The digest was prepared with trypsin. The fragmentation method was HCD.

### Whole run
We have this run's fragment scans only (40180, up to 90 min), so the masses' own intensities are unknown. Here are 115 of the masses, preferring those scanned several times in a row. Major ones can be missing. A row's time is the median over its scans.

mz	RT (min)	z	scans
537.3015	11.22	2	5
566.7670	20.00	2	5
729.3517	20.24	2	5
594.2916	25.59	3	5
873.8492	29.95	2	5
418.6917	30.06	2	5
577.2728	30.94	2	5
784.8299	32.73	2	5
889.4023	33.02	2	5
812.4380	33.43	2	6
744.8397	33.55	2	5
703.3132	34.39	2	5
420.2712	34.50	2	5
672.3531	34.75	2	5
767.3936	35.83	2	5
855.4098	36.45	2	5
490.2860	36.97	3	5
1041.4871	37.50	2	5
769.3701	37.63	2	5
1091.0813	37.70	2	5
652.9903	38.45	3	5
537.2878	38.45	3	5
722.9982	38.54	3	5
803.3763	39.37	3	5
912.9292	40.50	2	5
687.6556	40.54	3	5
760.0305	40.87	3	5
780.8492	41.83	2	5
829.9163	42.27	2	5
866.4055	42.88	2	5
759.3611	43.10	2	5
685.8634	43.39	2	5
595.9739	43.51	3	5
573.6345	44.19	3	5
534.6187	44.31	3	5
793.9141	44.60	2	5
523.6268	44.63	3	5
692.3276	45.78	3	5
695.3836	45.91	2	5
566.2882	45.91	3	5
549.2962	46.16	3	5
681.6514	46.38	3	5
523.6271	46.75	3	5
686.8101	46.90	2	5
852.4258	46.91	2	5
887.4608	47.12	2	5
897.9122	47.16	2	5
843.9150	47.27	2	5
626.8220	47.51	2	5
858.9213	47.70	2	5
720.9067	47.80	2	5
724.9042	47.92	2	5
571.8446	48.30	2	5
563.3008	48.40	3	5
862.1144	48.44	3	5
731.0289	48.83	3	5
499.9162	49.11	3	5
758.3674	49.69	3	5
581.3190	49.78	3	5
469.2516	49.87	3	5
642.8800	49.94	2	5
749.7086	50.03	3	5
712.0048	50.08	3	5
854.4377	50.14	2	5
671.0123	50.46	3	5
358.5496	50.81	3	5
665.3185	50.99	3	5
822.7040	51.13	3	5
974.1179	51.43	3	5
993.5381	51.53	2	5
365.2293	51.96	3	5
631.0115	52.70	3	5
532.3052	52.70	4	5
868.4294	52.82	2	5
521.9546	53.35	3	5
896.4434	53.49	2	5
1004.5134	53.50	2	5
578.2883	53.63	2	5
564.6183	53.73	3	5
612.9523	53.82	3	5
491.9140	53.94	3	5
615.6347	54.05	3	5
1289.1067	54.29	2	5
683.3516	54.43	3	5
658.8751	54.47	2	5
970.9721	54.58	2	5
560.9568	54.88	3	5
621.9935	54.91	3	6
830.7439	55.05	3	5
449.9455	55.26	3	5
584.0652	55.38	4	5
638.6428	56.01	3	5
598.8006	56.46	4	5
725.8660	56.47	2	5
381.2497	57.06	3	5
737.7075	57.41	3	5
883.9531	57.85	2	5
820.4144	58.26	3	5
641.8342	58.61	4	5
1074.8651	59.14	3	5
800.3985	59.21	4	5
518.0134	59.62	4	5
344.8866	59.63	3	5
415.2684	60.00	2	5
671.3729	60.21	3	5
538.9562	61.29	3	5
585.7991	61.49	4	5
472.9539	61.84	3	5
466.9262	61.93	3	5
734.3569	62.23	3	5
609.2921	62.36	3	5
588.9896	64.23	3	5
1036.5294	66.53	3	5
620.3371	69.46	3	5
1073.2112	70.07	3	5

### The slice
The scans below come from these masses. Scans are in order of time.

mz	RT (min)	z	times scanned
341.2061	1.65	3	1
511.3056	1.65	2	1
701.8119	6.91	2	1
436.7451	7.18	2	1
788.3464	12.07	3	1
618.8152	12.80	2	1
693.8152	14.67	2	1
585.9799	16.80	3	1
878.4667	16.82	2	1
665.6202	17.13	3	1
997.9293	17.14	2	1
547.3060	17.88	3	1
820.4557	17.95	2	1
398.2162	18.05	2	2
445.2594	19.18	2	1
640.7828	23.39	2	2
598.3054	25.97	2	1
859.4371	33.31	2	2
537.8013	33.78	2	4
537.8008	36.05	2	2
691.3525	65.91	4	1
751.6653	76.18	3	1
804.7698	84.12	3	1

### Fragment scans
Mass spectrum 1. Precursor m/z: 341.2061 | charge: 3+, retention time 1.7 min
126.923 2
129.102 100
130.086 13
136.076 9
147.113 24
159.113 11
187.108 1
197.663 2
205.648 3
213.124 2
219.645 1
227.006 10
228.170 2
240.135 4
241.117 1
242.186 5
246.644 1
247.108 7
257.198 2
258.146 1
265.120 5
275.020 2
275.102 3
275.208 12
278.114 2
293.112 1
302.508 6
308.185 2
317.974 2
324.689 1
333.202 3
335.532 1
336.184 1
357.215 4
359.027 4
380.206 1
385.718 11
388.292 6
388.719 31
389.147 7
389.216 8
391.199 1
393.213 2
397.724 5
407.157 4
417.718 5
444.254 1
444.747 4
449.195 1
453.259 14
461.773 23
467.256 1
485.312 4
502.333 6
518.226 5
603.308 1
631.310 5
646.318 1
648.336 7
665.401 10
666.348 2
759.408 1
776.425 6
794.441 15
Ions assigned: 129.10 y1-H2O; 130.09 y1-NH3; 136.08 imm. Y; 147.11 y1; 228.17 b2; 240.14 internal KE-H2O; 242.19 internal LK; 257.20 y2-H2O; 258.15 internal KE; 265.12 internal EY-CO; 275.10 internal EY-H2O; 275.21 y2; 278.11 internal YN; 293.11 internal EY; 308.19 y7(3+); 324.69 y5-NH3(2+); 333.20 y5(2+); 335.53 precursor-NH3(3+); 357.22 b3; 388.29 y3; 388.72 y6-H2O(2+); 389.15 internal EYN-H2O; 389.22 y6-NH3(2+); 391.20 internal YNL; 397.72 y6(2+); 407.16 internal EYN; 453.26 y7-NH3(2+); 461.77 y7(2+); 485.31 y4-NH3; 502.33 y4; 665.40 y5; 776.43 y6-H2O; 794.44 y6
Assignment: VKEYNLKK, probability 99%

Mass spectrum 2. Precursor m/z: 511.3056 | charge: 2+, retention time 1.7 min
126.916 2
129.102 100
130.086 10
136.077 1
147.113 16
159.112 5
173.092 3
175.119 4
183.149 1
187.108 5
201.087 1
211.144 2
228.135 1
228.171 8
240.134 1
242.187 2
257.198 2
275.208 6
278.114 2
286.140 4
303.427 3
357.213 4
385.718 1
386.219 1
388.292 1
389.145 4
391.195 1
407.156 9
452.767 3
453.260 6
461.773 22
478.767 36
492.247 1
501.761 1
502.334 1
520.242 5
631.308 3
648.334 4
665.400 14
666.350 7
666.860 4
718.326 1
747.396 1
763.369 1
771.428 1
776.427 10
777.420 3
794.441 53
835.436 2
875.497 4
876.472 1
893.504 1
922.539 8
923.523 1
The same neutral mass as scan 1, in a different charge state and at about the same time. The peaks in common include that scan's b3, y1, y2, y3, y4, y5, y6 and y7(2+).
Ions assigned: 129.10 y1-H2O; 130.09 y1-NH3; 136.08 imm. Y; 147.11 y1; 211.14 b2-NH3; 228.14 internal NL; 228.17 b2; 242.19 internal LK; 257.20 y2-H2O; 275.21 y2; 278.11 internal YN; 357.21 b3; 388.29 y3; 389.15 internal EYN-H2O; 391.20 internal YNL; 407.16 internal EYN; 452.77 y7-H2O(2+); 453.26 y7-NH3(2+); 461.77 y7(2+); 502.33 y4; 520.24 internal EYNL; 665.40 y5; 747.40 b6; 776.43 y6-H2O; 777.42 y6-NH3; 794.44 y6; 875.50 b7; 922.54 y7
Assignment: VKEYNLKK, probability 99%

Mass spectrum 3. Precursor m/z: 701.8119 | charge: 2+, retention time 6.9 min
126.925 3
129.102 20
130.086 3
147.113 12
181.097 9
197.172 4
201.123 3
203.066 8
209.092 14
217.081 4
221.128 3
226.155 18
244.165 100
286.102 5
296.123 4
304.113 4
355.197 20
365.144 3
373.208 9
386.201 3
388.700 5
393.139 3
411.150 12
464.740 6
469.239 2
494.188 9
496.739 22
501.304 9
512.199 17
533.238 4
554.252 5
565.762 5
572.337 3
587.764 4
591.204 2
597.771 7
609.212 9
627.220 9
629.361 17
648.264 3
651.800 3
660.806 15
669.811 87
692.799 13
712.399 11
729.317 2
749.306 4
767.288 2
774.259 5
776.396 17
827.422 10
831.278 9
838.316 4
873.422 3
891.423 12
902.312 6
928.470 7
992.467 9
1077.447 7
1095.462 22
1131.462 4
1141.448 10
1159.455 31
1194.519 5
Ions assigned: 129.10 y1-H2O; 130.09 y1-NH3; 147.11 y1; 181.10 a2; 203.07 internal SD; 209.09 b2; 217.08 internal DT; 226.16 y2-H2O; 244.17 y2; 286.10 internal SDT-H2O; 296.12 b3; 304.11 internal SDT; 355.20 y3-H2O; 373.21 y3; 386.20 internal GAKE; 388.70 y7(2+); 393.14 b4-H2O; 411.15 b4; 464.74 y9-CH4SO(2+); 494.19 b5-H2O; 496.74 y9(2+); 501.30 y4; 512.20 b5; 554.25 y10(2+); 572.34 y5; 597.77 y11(2+); 609.21 b6-H2O; 627.22 b6; 629.36 y6; 669.81 precursor-CH4SO(2+); 692.80 precursor-H2O(2+); 712.40 y7-CH4SO; 767.29 b8-CH4SO; 774.26 b7; 776.40 y7; 827.42 y8-CH4SO; 831.28 b8; 838.32 b9-CH4SO; 891.42 y8; 902.31 b9; 928.47 y9-CH4SO; 992.47 y9; 1095.46 b11-CH4SO; 1131.46 a11; 1141.45 b11-H2O; 1159.46 b11; 1194.52 y11
Assignment: [Gln->pyro-Glu]-QPSDTDM[Oxidation]GAKEPK, probability 99%

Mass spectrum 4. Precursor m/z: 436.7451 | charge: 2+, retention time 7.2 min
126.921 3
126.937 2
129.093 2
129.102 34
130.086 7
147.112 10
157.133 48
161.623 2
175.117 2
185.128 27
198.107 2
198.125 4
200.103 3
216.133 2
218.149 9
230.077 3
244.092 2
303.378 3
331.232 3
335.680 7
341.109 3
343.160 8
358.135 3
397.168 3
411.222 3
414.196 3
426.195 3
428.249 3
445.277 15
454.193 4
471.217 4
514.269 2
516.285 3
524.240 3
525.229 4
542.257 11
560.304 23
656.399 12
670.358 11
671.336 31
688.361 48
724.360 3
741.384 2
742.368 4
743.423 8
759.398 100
Ions assigned: 129.10 y1-H2O; 130.09 y1-NH3; 147.11 y1; 157.13 a2; 185.13 b2; 200.10 internal AQ; 218.15 y2; 230.08 internal DN; 244.09 internal QD; 331.23 y3; 335.68 y6-H2O(2+); 343.16 internal DNL; 358.14 internal QDN; 414.20 internal DNLA; 428.25 y4-NH3; 445.28 y4; 471.22 internal QDNL; 524.24 b5-H2O; 525.23 b5-NH3; 542.26 b5; 560.30 y5; 671.34 y6-NH3; 688.36 y6; 741.38 y7-H2O; 742.37 y7-NH3; 759.40 y7
Assignment: IAQDNLAK, probability 99%

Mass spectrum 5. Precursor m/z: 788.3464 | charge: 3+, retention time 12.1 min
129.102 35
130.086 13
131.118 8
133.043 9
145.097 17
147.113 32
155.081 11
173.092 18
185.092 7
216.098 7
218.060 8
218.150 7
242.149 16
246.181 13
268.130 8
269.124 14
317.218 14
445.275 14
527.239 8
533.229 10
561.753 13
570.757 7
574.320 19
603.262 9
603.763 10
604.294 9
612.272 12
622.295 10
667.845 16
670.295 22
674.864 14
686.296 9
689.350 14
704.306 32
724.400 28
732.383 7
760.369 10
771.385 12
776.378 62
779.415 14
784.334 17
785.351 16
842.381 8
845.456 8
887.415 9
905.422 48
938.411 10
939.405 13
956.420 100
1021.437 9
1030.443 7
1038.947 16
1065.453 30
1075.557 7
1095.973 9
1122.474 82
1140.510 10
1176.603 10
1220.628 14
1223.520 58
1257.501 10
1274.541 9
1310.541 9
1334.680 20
Ions assigned: 129.10 y1-H2O; 130.09 y1-NH3; 133.04 imm. C(cam); 145.10 a2; 147.11 y1; 155.08 b2-H2O; 173.09 b2; 185.09 internal PS; 216.10 internal TN; 218.06 internal GC[Carbamidomethyl]; 246.18 y2; 269.12 b3-H2O; 317.22 y3; 445.28 y4; 527.24 b10(2+); 533.23 y9(2+); 561.75 b11-H2O(2+); 570.76 b11(2+); 574.32 y5; 603.26 y11-H2O(2+); 603.76 y11-H2O(2+) isotope; 622.30 b6; 670.30 internal PTHYGN; 689.35 y6; 704.31 y13(2+); 776.38 y7; 785.35 b7; 842.38 b8; 887.42 y8-H2O; 905.42 y8; 938.41 b9-H2O; 939.41 b9-NH3; 956.42 b9; 1030.44 y19-NH3(2+); 1038.95 y19(2+); 1065.45 y9; 1095.97 y20(2+); 1122.47 y10; 1140.51 b11; 1223.52 y11; 1310.54 y12
Assignment: ATNPTHYGNPSTGC[Carbamidomethyl]ESDEQAVK, probability 99%

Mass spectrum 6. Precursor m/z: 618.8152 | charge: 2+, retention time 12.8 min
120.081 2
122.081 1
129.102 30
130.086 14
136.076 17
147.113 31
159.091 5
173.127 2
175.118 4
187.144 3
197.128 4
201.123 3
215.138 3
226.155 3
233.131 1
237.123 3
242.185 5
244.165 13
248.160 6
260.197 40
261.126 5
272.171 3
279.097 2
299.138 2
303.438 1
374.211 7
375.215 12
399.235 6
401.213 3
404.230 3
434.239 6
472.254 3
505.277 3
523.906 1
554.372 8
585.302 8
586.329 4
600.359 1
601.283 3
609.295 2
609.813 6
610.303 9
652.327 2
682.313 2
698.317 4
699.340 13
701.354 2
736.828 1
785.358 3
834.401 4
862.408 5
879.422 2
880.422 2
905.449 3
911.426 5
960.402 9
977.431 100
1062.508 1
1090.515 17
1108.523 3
Ions assigned: 129.10 y1-H2O; 130.09 y1-NH3; 136.08 imm. Y; 147.11 y1; 242.19 y2-H2O; 260.20 y2; 279.10 internal YD; 399.24 b3; 585.30 b5; 609.81 precursor-H2O(2+); 610.30 precursor-NH3(2+); 652.33 y5; 682.31 b6-NH3; 699.34 b6; 862.41 b7; 960.40 b8-NH3; 977.43 b8; 1062.51 y9-H2O; 1090.52 b9
Assignment: RLEGENYDLK, probability 99%

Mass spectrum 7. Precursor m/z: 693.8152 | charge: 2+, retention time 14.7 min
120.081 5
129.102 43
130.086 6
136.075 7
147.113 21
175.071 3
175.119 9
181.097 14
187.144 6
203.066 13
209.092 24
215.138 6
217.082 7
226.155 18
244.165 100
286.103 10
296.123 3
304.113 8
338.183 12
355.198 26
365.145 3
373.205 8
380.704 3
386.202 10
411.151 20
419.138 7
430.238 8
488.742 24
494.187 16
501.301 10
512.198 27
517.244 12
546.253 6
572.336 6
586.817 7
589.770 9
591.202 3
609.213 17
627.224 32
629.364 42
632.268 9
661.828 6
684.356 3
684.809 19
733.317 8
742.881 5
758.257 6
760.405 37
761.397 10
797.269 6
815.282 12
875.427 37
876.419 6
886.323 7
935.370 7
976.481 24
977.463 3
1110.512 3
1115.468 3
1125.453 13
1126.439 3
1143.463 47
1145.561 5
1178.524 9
Relative to scan 3, this peptide measures about 15.99 Da lighter. The peaks in common include scan 3's b5, b6, y1, y2, y3, y4, y5 and y6. Moved by the same mass: that scan's b7 to 758.26, b8 to 815.28, b9 to 886.32, b11 to 1143.46, y7 to 760.41.
Ions assigned: 129.10 y1-H2O; 130.09 y1-NH3; 147.11 y1; 175.07 internal SD-CO; 181.10 a2; 203.07 internal SD; 209.09 b2; 217.08 internal DT; 226.16 y2-H2O; 244.17 y2; 286.10 internal SDT-H2O; 296.12 b3; 304.11 internal SDT; 355.20 y3-H2O; 373.21 y3; 380.70 y7(2+); 386.20 internal GAKE; 411.15 b4; 419.14 internal SDTD; 488.74 y9(2+); 494.19 b5-H2O; 501.30 y4; 512.20 b5; 546.25 y10(2+); 572.34 y5; 589.77 y11(2+); 609.21 b6-H2O; 627.22 b6; 629.36 y6; 684.81 precursor-H2O(2+); 758.26 b7; 760.41 y7; 797.27 b8-H2O; 815.28 b8; 875.43 y8; 886.32 b9; 976.48 y9; 1115.47 a11; 1125.45 b11-H2O; 1126.44 b11-NH3; 1143.46 b11; 1178.52 y11
Assignment: [Gln->pyro-Glu]-QPSDTDMGAKEPK, probability 99%

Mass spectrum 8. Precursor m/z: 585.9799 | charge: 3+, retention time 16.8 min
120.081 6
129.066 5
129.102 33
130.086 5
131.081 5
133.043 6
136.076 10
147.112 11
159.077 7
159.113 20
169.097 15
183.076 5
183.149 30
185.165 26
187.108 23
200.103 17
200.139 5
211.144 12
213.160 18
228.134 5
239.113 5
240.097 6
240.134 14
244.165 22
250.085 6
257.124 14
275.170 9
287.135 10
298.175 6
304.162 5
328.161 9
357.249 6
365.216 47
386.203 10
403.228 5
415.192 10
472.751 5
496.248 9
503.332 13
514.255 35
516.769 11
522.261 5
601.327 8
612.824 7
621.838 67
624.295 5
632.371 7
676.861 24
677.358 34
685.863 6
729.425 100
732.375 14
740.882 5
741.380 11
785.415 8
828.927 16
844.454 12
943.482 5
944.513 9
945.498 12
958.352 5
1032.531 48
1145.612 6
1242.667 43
Ions assigned: 129.10 y1-H2O; 130.09 y1-NH3; 131.08 internal SA-CO; 147.11 y1; 159.08 internal SA; 159.11 a2; 169.10 b2-H2O; 183.15 internal PI-CO; 187.11 b2; 200.10 internal AQ; 211.14 internal PI; 240.13 b3-H2O; 257.12 internal QQ; 287.14 internal SAQ; 298.18 internal PIS; 328.16 internal AQQ; 365.22 y6(2+); 386.20 b4; 415.19 internal SAQQ; 496.25 b5-H2O; 503.33 y4; 516.77 y9(2+); 621.84 y11(2+); 632.37 y5; 676.86 y12-H2O(2+); 677.36 y12-NH3(2+); 685.86 y12(2+); 729.43 y6; 741.38 y13-NH3(2+); 785.42 y14(2+); 828.93 y15(2+); 844.45 y7; 945.50 y8; 1032.53 y9; 1145.61 y10; 1242.67 y11
Assignment: VSAQQPISTDPETVRK, probability 99%

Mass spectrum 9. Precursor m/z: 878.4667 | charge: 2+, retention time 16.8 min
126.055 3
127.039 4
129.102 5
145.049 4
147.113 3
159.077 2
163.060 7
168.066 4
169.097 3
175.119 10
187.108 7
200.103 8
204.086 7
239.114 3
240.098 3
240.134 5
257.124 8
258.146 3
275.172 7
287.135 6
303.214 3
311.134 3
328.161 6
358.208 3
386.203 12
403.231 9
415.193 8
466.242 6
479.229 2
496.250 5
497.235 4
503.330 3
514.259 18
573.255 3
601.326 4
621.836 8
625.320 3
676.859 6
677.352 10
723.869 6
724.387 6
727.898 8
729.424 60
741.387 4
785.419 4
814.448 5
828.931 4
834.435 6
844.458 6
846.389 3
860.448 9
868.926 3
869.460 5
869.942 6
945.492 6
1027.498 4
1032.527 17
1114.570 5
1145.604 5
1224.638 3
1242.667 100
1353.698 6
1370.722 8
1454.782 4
The same neutral mass as scan 8, in a different charge state and at about the same time. The peaks in common include scan 8's y7, y8, y9, y10, y11, y11(2+), y14(2+) and y15(2+).
Ions assigned: 129.10 y1-H2O; 147.11 y1; 159.08 internal SA; 169.10 b2-H2O; 187.11 b2; 200.10 internal AQ; 240.13 b3-H2O; 257.12 internal QQ; 258.15 b3; 287.14 internal SAQ; 303.21 y2; 328.16 internal AQQ; 358.21 a4; 386.20 b4; 415.19 internal SAQQ; 496.25 b5-H2O; 497.24 b5-NH3; 503.33 y4; 514.26 b5; 621.84 y11(2+); 676.86 y12-H2O(2+); 677.35 y12-NH3(2+); 724.39 b7; 729.42 y6; 741.39 y13-NH3(2+); 785.42 y14(2+); 828.93 y15(2+); 844.46 y7; 869.46 precursor-H2O(2+); 869.94 precursor-NH3(2+); 945.49 y8; 1027.50 b10; 1032.53 y9; 1145.60 y10; 1242.67 y11; 1353.70 y12-NH3; 1370.72 y12
Assignment: VSAQQPISTDPETVRK, probability 99%

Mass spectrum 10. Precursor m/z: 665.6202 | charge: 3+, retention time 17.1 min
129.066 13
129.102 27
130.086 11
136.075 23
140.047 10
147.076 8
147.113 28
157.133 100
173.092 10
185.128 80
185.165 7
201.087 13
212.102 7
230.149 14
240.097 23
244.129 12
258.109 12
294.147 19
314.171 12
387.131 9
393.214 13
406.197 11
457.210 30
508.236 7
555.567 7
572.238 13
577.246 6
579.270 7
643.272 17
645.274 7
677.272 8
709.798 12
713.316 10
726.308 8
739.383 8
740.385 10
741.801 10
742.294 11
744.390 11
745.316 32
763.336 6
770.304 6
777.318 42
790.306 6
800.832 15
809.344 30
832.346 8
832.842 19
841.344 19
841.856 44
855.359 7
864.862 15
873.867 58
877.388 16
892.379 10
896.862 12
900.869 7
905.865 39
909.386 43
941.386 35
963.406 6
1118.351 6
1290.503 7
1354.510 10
Ions assigned: 129.10 y1-H2O; 130.09 y1-NH3; 136.08 imm. Y; 147.11 y1; 157.13 a2; 173.09 internal AE-CO; 185.13 b2; 201.09 internal AE; 230.15 y2-CH4SO; 240.10 internal EQ-H2O; 258.11 internal EQ; 294.15 y2; 314.17 b3; 393.21 y3-CH4SO; 457.21 y3; 508.24 y4-CH4SO; 572.24 y4; 643.27 y5; 645.27 y10-CH4SO(2+); 677.27 y10(2+); 709.80 y11-CH4SO(2+); 726.31 y6-CH4SO; 741.80 y11(2+); 745.32 y12-CH4SO(2+); 777.32 y12(2+); 790.31 y6; 809.34 y13-CH4SO(2+); 832.35 y13-H2O(2+); 841.34 y13(2+); 855.36 y7-CH4SO; 873.87 y14-CH4SO(2+); 896.86 y14-H2O(2+); 905.87 y14(2+); 909.39 y15-CH4SO(2+); 941.39 y15(2+)
Assignment: LAEQAERYDEM[Oxidation]ADYM[Oxidation]K, probability 99%

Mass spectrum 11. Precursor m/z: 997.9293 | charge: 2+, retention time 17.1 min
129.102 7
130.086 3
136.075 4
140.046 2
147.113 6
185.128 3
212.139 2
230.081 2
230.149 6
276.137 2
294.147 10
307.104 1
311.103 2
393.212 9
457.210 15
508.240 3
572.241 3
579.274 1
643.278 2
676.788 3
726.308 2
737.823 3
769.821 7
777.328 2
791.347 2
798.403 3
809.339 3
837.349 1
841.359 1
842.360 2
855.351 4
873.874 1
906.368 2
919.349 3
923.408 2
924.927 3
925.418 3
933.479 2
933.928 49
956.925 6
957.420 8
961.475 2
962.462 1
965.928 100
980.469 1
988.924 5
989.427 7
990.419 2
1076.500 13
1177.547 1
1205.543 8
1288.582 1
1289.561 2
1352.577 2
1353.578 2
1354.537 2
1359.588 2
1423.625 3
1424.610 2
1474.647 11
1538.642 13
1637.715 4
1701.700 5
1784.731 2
The same neutral mass as scan 10, in a different charge state and at about the same time. The peaks in common include scan 10's b2, y1, y2, y3, y4, y5, y12(2+) and y13(2+).
Ions assigned: 129.10 y1-H2O; 130.09 y1-NH3; 136.08 imm. Y; 147.11 y1; 185.13 b2; 230.15 y2-CH4SO; 276.14 y2-H2O; 294.15 y2; 393.21 y3-CH4SO; 457.21 y3; 508.24 y4-CH4SO; 572.24 y4; 579.27 y5-CH4SO; 643.28 y5; 676.79 b11(2+); 726.31 y6-CH4SO; 769.82 b13(2+); 777.33 y12(2+); 798.40 b7; 809.34 y13-CH4SO(2+); 841.36 y13(2+); 842.36 b14-H2O(2+); 855.35 y7-CH4SO; 919.35 y7; 933.48 a8; 961.48 b8; 965.93 precursor-CH4SO(2+); 988.92 precursor-H2O(2+); 989.43 precursor-NH3(2+); 1076.50 b9; 1177.55 a10; 1205.54 b10; 1288.58 b11-CH4SO; 1352.58 b11; 1353.58 b11 isotope; 1423.63 b12; 1474.65 b13-CH4SO; 1538.64 b13; 1637.72 b14-CH4SO; 1701.70 b14; 1784.73 b15-CH4SO
Assignment: LAEQAERYDEM[Oxidation]ADYM[Oxidation]K, probability 99%

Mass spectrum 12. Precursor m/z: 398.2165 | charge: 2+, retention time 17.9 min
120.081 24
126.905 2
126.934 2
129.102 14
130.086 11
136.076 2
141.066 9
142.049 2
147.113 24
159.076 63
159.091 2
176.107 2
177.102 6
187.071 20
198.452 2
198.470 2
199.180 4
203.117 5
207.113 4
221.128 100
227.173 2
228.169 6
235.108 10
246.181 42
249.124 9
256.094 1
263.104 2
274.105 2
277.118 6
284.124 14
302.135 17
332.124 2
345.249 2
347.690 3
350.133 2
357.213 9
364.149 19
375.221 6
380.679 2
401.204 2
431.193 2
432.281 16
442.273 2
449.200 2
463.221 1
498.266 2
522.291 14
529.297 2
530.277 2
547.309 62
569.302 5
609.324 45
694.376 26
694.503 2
Ions assigned: 120.08 imm. F; 129.10 y1-H2O; 130.09 y1-NH3; 147.11 y1; 221.13 a2; 228.17 y2-H2O; 235.11 internal FD-CO; 246.18 y2; 249.12 b2; 263.10 internal FD; 284.12 internal DSV-H2O; 302.14 internal DSV; 332.12 internal FDS-H2O; 345.25 y3; 347.69 y6(2+); 350.13 internal FDS; 364.15 b3; 401.20 internal DSVV; 432.28 y4; 449.20 internal FDSV; 529.30 y5-H2O; 530.28 y5-NH3; 547.31 y5; 694.38 y6
Assignment: TFDSVVK, probability 99%

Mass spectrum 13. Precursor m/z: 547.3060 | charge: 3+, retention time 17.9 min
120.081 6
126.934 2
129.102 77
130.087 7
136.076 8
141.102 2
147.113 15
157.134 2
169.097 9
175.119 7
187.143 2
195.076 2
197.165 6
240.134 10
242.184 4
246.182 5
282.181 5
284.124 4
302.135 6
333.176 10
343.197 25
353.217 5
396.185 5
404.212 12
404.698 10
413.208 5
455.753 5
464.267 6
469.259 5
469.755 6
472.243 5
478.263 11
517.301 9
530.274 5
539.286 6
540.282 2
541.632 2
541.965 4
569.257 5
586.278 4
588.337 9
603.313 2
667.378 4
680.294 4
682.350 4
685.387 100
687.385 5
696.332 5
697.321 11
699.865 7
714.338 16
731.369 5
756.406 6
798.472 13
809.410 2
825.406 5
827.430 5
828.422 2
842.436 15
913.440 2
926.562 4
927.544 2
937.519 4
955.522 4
Ions assigned: 129.10 y1-H2O; 130.09 y1-NH3; 141.10 internal PA-CO; 147.11 y1; 169.10 internal PA; 242.18 b2; 282.18 internal IPA; 333.18 y3; 343.20 y7(2+); 353.22 internal PALA; 404.21 y4; 413.21 b7-NH3(2+); 469.26 b8-H2O(2+); 469.76 b8-NH3(2+); 472.24 b4; 478.26 b8(2+); 517.30 y5; 539.29 internal PALAGE; 541.63 precursor-NH3(3+); 569.26 b5-NH3; 586.28 b5; 588.34 y6; 667.38 y7-H2O; 685.39 y7; 696.33 b6-H2O; 697.32 b6-NH3; 699.87 y13(2+); 714.34 b6; 756.41 y14(2+); 798.47 y8; 825.41 b7-NH3; 842.44 b7; 926.56 y9; 937.52 b8-H2O; 955.52 b8
Assignment: KIDDNQKIPALAGEK, probability 99%

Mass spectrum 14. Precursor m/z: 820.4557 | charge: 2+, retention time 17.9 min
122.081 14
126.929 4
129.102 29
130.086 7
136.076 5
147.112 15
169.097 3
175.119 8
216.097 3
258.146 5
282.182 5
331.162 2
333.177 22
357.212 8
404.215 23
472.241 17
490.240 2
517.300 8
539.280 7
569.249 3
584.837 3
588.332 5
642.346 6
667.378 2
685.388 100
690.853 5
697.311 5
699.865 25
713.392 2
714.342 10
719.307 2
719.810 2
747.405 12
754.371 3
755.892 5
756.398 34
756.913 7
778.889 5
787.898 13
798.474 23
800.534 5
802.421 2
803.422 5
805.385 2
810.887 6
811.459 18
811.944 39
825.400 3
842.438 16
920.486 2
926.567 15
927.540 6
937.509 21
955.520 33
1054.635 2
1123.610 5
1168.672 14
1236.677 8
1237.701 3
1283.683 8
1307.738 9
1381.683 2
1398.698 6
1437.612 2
The same neutral mass as scan 13, at another charge and at about the same time. Recurring here: scan 13's y4, y5, y6, y7, y8, y9, y13(2+) and y14(2+).
Ions assigned: 129.10 y1-H2O; 130.09 y1-NH3; 147.11 y1; 169.10 internal PA; 258.15 y2-H2O; 282.18 internal IPA; 333.18 y3; 357.21 b3; 404.22 y4; 472.24 b4; 517.30 y5; 539.28 internal PALAGE; 569.25 b5-NH3; 584.84 y11(2+); 588.33 y6; 642.35 y12(2+); 667.38 y7-H2O; 685.39 y7; 690.85 y13-H2O(2+); 697.31 b6-NH3; 699.87 y13(2+); 714.34 b6; 747.41 b14(2+); 756.40 y14(2+); 798.47 y8; 811.46 precursor-H2O(2+); 811.94 precursor-NH3(2+); 825.40 b7-NH3; 842.44 b7; 926.57 y9; 937.51 b8-H2O; 955.52 b8; 1054.64 y10; 1123.61 b10; 1168.67 y11; 1236.68 b11; 1283.68 y12; 1307.74 b12; 1381.68 y13-NH3
Assignment: KIDDNQKIPALAGEK, probability 99%

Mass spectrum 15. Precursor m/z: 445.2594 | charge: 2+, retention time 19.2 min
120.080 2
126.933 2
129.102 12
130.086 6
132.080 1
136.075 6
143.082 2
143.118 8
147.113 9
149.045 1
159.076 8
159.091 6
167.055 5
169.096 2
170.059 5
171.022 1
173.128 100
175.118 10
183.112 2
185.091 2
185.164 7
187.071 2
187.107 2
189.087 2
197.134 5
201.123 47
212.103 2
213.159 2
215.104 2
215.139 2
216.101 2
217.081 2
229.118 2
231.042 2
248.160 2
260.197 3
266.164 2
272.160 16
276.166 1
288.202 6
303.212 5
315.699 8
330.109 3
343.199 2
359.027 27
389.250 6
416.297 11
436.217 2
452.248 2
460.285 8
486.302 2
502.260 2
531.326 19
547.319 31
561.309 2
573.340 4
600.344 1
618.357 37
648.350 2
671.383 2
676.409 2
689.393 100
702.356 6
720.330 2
Ions assigned: 143.08 internal AA; 159.08 internal AS; 173.13 a2; 175.12 y1; 183.11 b2-H2O; 201.12 b2; 215.14 internal LT; 272.16 b3; 276.17 y2; 343.20 b4; 389.25 y3; 460.29 y4; 547.32 y5; 600.34 y6-H2O; 618.36 y6; 671.38 y7-H2O; 689.39 y7
Assignment: SLAASALTR, probability 99%

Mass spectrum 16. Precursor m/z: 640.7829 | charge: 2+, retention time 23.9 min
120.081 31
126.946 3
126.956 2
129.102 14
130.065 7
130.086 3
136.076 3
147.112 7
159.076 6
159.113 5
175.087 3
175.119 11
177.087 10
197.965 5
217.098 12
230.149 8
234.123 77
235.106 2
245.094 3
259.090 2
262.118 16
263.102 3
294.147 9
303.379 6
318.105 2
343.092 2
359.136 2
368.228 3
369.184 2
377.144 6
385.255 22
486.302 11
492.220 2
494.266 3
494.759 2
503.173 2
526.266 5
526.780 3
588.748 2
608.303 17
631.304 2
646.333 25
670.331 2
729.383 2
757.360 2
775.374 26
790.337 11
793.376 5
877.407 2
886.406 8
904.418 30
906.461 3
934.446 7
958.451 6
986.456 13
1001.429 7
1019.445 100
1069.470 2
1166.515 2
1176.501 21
Ions assigned: 120.08 imm. F; 175.12 y1; 234.12 a2; 235.11 internal FD-CO; 245.09 b2-NH3; 259.09 internal EE; 262.12 b2; 263.10 internal FD; 359.14 b3-H2O; 368.23 y3-NH3; 377.14 b3; 385.26 y3; 486.30 y4; 646.33 y5; 757.36 y6-H2O; 775.37 y6; 886.41 y7-H2O; 904.42 y7; 1001.43 y8-H2O; 1019.45 y8; 1166.52 y9
Assignment: NFDEEC[Carbamidomethyl]TPIR, probability 99%

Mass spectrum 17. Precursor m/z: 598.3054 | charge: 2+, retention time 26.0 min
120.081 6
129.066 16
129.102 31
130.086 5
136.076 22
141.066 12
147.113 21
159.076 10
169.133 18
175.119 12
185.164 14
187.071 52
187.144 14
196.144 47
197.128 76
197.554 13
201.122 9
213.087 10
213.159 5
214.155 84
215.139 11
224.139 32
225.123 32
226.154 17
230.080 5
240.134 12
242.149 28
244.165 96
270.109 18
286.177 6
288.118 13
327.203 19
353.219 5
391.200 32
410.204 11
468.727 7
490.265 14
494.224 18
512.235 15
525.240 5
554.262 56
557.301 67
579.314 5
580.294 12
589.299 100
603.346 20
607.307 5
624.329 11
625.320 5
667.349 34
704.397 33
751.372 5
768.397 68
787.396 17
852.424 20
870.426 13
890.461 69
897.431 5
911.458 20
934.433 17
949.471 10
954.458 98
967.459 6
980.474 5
Ions assigned: 129.10 y1-H2O; 130.09 y1-NH3; 136.08 imm. Y; 147.11 y1; 159.08 internal GE-CO; 187.07 internal GE; 187.14 internal TL-CO; 197.13 internal TL-H2O; 214.16 a2; 215.14 internal TL; 224.14 b2-H2O; 225.12 b2-NH3; 226.15 y2-H2O; 242.15 b2; 244.17 y2; 270.11 internal GET-H2O; 288.12 internal GET; 327.20 y3-CH4SO; 391.20 y3; 410.20 b4-H2O; 468.73 y8-H2O(2+); 490.27 y4-CH4SO; 512.24 b5-NH3; 525.24 internal TLYM[Oxidation]; 554.26 y4; 589.30 precursor-H2O(2+); 603.35 y5-CH4SO; 624.33 b6-H2O; 625.32 b6-NH3; 667.35 y5; 704.40 y6-CH4SO; 751.37 y6-NH3; 768.40 y6; 787.40 b7-H2O; 890.46 y8-CH4SO; 897.43 y7; 934.43 b8-H2O; 954.46 y8
Assignment: QLGETLYM[Oxidation]PK, probability 99%

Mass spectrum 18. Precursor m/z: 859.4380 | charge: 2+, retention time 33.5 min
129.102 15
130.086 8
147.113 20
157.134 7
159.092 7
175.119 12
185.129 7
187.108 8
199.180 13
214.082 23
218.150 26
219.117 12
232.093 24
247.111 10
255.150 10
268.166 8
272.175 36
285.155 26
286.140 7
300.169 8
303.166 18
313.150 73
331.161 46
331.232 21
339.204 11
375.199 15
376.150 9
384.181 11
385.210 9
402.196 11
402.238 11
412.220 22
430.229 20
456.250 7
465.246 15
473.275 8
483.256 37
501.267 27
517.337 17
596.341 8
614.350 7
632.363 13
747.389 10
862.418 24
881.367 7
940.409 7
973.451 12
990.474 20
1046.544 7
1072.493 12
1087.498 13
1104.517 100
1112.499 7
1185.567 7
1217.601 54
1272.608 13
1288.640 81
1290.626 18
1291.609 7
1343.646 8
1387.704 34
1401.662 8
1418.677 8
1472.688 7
Ions assigned: none
Assignment: no peptide assigned

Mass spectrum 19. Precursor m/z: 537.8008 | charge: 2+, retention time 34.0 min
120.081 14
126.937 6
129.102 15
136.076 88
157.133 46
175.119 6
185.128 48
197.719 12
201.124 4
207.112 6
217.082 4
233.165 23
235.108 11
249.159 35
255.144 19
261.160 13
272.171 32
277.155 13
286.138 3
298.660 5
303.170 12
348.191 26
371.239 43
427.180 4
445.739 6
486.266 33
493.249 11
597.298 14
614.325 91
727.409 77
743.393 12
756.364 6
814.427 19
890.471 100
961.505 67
Ions assigned: 136.08 imm. Y; 157.13 a2; 175.12 y1; 185.13 b2; 207.11 internal AY-CO; 235.11 internal AY; 249.16 internal YL-CO; 255.14 y2-NH3; 272.17 y2; 277.16 internal YL; 298.66 y5-H2O(2+); 348.19 b3; 371.24 y3; 445.74 y7(2+); 486.27 y4; 597.30 y5-NH3; 614.33 y5; 727.41 y6; 890.47 y7; 961.51 y8
Assignment: IAYLQDVPR, probability 99%

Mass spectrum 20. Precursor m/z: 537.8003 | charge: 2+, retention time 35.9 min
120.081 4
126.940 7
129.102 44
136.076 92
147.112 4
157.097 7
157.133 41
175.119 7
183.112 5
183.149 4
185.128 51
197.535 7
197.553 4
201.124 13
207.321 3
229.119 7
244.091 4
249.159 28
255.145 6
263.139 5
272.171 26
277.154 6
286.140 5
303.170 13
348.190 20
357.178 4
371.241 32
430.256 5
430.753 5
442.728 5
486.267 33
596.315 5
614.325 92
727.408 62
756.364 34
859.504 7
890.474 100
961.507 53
Same precursor as scan 19, but 2 min later. Shared peaks include scan 19's y1, y2, y3, y4, y5, y6, y7 and y8.
Ions assigned: 136.08 imm. Y; 157.13 a2; 175.12 y1; 185.13 b2; 244.09 internal QD; 249.16 internal YL-CO; 255.15 y2-NH3; 272.17 y2; 277.15 internal YL; 348.19 b3; 357.18 internal LQD; 371.24 y3; 486.27 y4; 596.32 y5-H2O; 614.33 y5; 727.41 y6; 890.47 y7; 961.51 y8
Assignment: IAYLQDVPR, probability 99%

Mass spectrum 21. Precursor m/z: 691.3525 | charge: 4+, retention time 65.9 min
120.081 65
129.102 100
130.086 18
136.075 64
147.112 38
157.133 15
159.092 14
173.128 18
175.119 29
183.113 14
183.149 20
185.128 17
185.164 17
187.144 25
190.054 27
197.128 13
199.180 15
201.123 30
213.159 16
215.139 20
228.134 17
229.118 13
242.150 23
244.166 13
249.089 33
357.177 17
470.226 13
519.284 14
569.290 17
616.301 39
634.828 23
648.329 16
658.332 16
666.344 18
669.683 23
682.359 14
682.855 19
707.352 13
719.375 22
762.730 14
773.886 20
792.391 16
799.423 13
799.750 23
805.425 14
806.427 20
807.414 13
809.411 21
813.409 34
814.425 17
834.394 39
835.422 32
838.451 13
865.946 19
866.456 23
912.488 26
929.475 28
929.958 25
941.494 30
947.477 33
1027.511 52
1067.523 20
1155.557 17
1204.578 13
Ions assigned: 175.12 y1; 249.09 b2; 357.18 internal QLD; 519.28 y4; 648.33 y5; 773.89 y13(2+); 809.41 y14(2+); 834.39 y7; 835.42 b15-H2O(2+); 865.95 y15(2+); 866.46 y15(2+) isotope; 929.48 y8-H2O; 947.48 y8; 1204.58 y10
Assignment: M[Oxidation]TVQALEN[Deamidated]KLATLQEQLDAESKER, probability 60%; or M[Oxidation]TVQ[Deamidated]ALENKLATLQEQLDAESKER, probability 20%; or M[Oxidation]TVQALENKLATLQEQLDAESKER selected as M+1, probability 5%
Either deamidation, or the instrument picked a heavier isotope.

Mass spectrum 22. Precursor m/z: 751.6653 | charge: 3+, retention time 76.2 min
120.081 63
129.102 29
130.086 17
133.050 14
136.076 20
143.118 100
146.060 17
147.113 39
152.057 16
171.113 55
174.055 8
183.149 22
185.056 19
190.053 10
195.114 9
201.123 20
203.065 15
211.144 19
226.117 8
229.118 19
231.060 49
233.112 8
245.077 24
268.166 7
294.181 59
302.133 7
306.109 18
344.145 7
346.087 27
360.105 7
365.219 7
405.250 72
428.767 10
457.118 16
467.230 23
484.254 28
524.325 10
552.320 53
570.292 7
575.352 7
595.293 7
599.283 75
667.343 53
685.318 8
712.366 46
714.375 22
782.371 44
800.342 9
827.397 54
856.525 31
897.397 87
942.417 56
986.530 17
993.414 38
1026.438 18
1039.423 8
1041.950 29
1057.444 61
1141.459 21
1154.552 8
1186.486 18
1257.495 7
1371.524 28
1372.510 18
Ions assigned: 120.08 imm. F; 129.10 y1-H2O; 130.09 y1-NH3; 143.12 a2; 147.11 y1; 171.11 b2; 183.15 internal PL-CO; 195.11 internal PP; 201.12 internal DL-CO; 203.07 internal DD-CO; 211.14 internal PL; 229.12 internal DL; 231.06 internal DD; 245.08 internal DE; 268.17 b3; 294.18 y2; 306.11 internal DW[Trp->Kynurenin]; 344.15 internal DDL; 346.09 internal DDD; 360.11 internal DDE; 365.22 b4; 405.25 internal PPPL; 467.23 y3-NH3; 484.25 y3; 552.32 internal PPPLF; 570.29 internal PPLFD; 575.35 b6; 599.28 y4; 667.34 internal PPPLFD; 685.32 internal PPLFDD; 712.37 y5; 827.40 y6; 942.42 y7; 993.41 y16(2+); 1039.42 y8-H2O; 1041.95 y17(2+); 1057.44 y8; 1186.49 y9
Assignment: AVPPPLFDDDEDDDLDW[Trp->Kynurenin]FK, probability 90%

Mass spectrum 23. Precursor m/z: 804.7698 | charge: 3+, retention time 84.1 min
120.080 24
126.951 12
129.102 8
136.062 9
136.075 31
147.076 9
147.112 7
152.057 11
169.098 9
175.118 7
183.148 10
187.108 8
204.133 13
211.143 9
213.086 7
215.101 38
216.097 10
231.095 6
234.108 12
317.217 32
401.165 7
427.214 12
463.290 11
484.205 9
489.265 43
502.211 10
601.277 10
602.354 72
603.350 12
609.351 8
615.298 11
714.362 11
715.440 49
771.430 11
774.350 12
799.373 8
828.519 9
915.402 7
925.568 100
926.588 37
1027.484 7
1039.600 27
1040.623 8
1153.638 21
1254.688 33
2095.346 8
Ions assigned: 129.10 y1-H2O; 147.11 y1; 183.15 internal PL-CO; 187.11 a2; 204.13 y2; 211.14 internal PL; 213.09 internal TE-H2O; 215.10 b2; 216.10 internal TN; 231.10 internal TE; 317.22 y3; 401.17 b4; 463.29 y9(2+); 489.27 y5; 601.28 b6; 602.35 y6; 714.36 b7; 715.44 y7; 828.52 y8; 925.57 y9; 1027.48 b10-H2O; 1039.60 y10; 1153.64 y11; 1254.69 y12
Assignment: VDADSLLTETITNNPLILGDLGK, probability 99%

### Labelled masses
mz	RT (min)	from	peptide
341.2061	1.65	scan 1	VKEYNLKK
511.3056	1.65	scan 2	VKEYNLKK
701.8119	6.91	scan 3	[Gln->pyro-Glu]-QPSDTDM[Oxidation]GAKEPK
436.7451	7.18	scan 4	IAQDNLAK
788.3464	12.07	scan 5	ATNPTHYGNPSTGC[Carbamidomethyl]ESDEQAVK
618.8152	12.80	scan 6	RLEGENYDLK
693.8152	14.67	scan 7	[Gln->pyro-Glu]-QPSDTDMGAKEPK
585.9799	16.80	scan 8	VSAQQPISTDPETVRK
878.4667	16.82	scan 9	VSAQQPISTDPETVRK
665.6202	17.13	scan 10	LAEQAERYDEM[Oxidation]ADYM[Oxidation]K
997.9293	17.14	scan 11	LAEQAERYDEM[Oxidation]ADYM[Oxidation]K
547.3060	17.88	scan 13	KIDDNQKIPALAGEK
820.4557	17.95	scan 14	KIDDNQKIPALAGEK
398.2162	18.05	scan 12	TFDSVVK
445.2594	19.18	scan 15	SLAASALTR
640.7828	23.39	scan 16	NFDEEC[Carbamidomethyl]TPIR
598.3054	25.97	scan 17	QLGETLYM[Oxidation]PK
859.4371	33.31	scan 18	not assigned
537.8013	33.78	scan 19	IAYLQDVPR
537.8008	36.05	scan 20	IAYLQDVPR
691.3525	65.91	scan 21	M[Oxidation]TVQALEN[Deamidated]KLATLQEQLDAESKER (uncertain)
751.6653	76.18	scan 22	AVPPPLFDDDEDDDLDW[Trp->Kynurenin]FK
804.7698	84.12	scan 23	VDADSLLTETITNNPLILGDLGK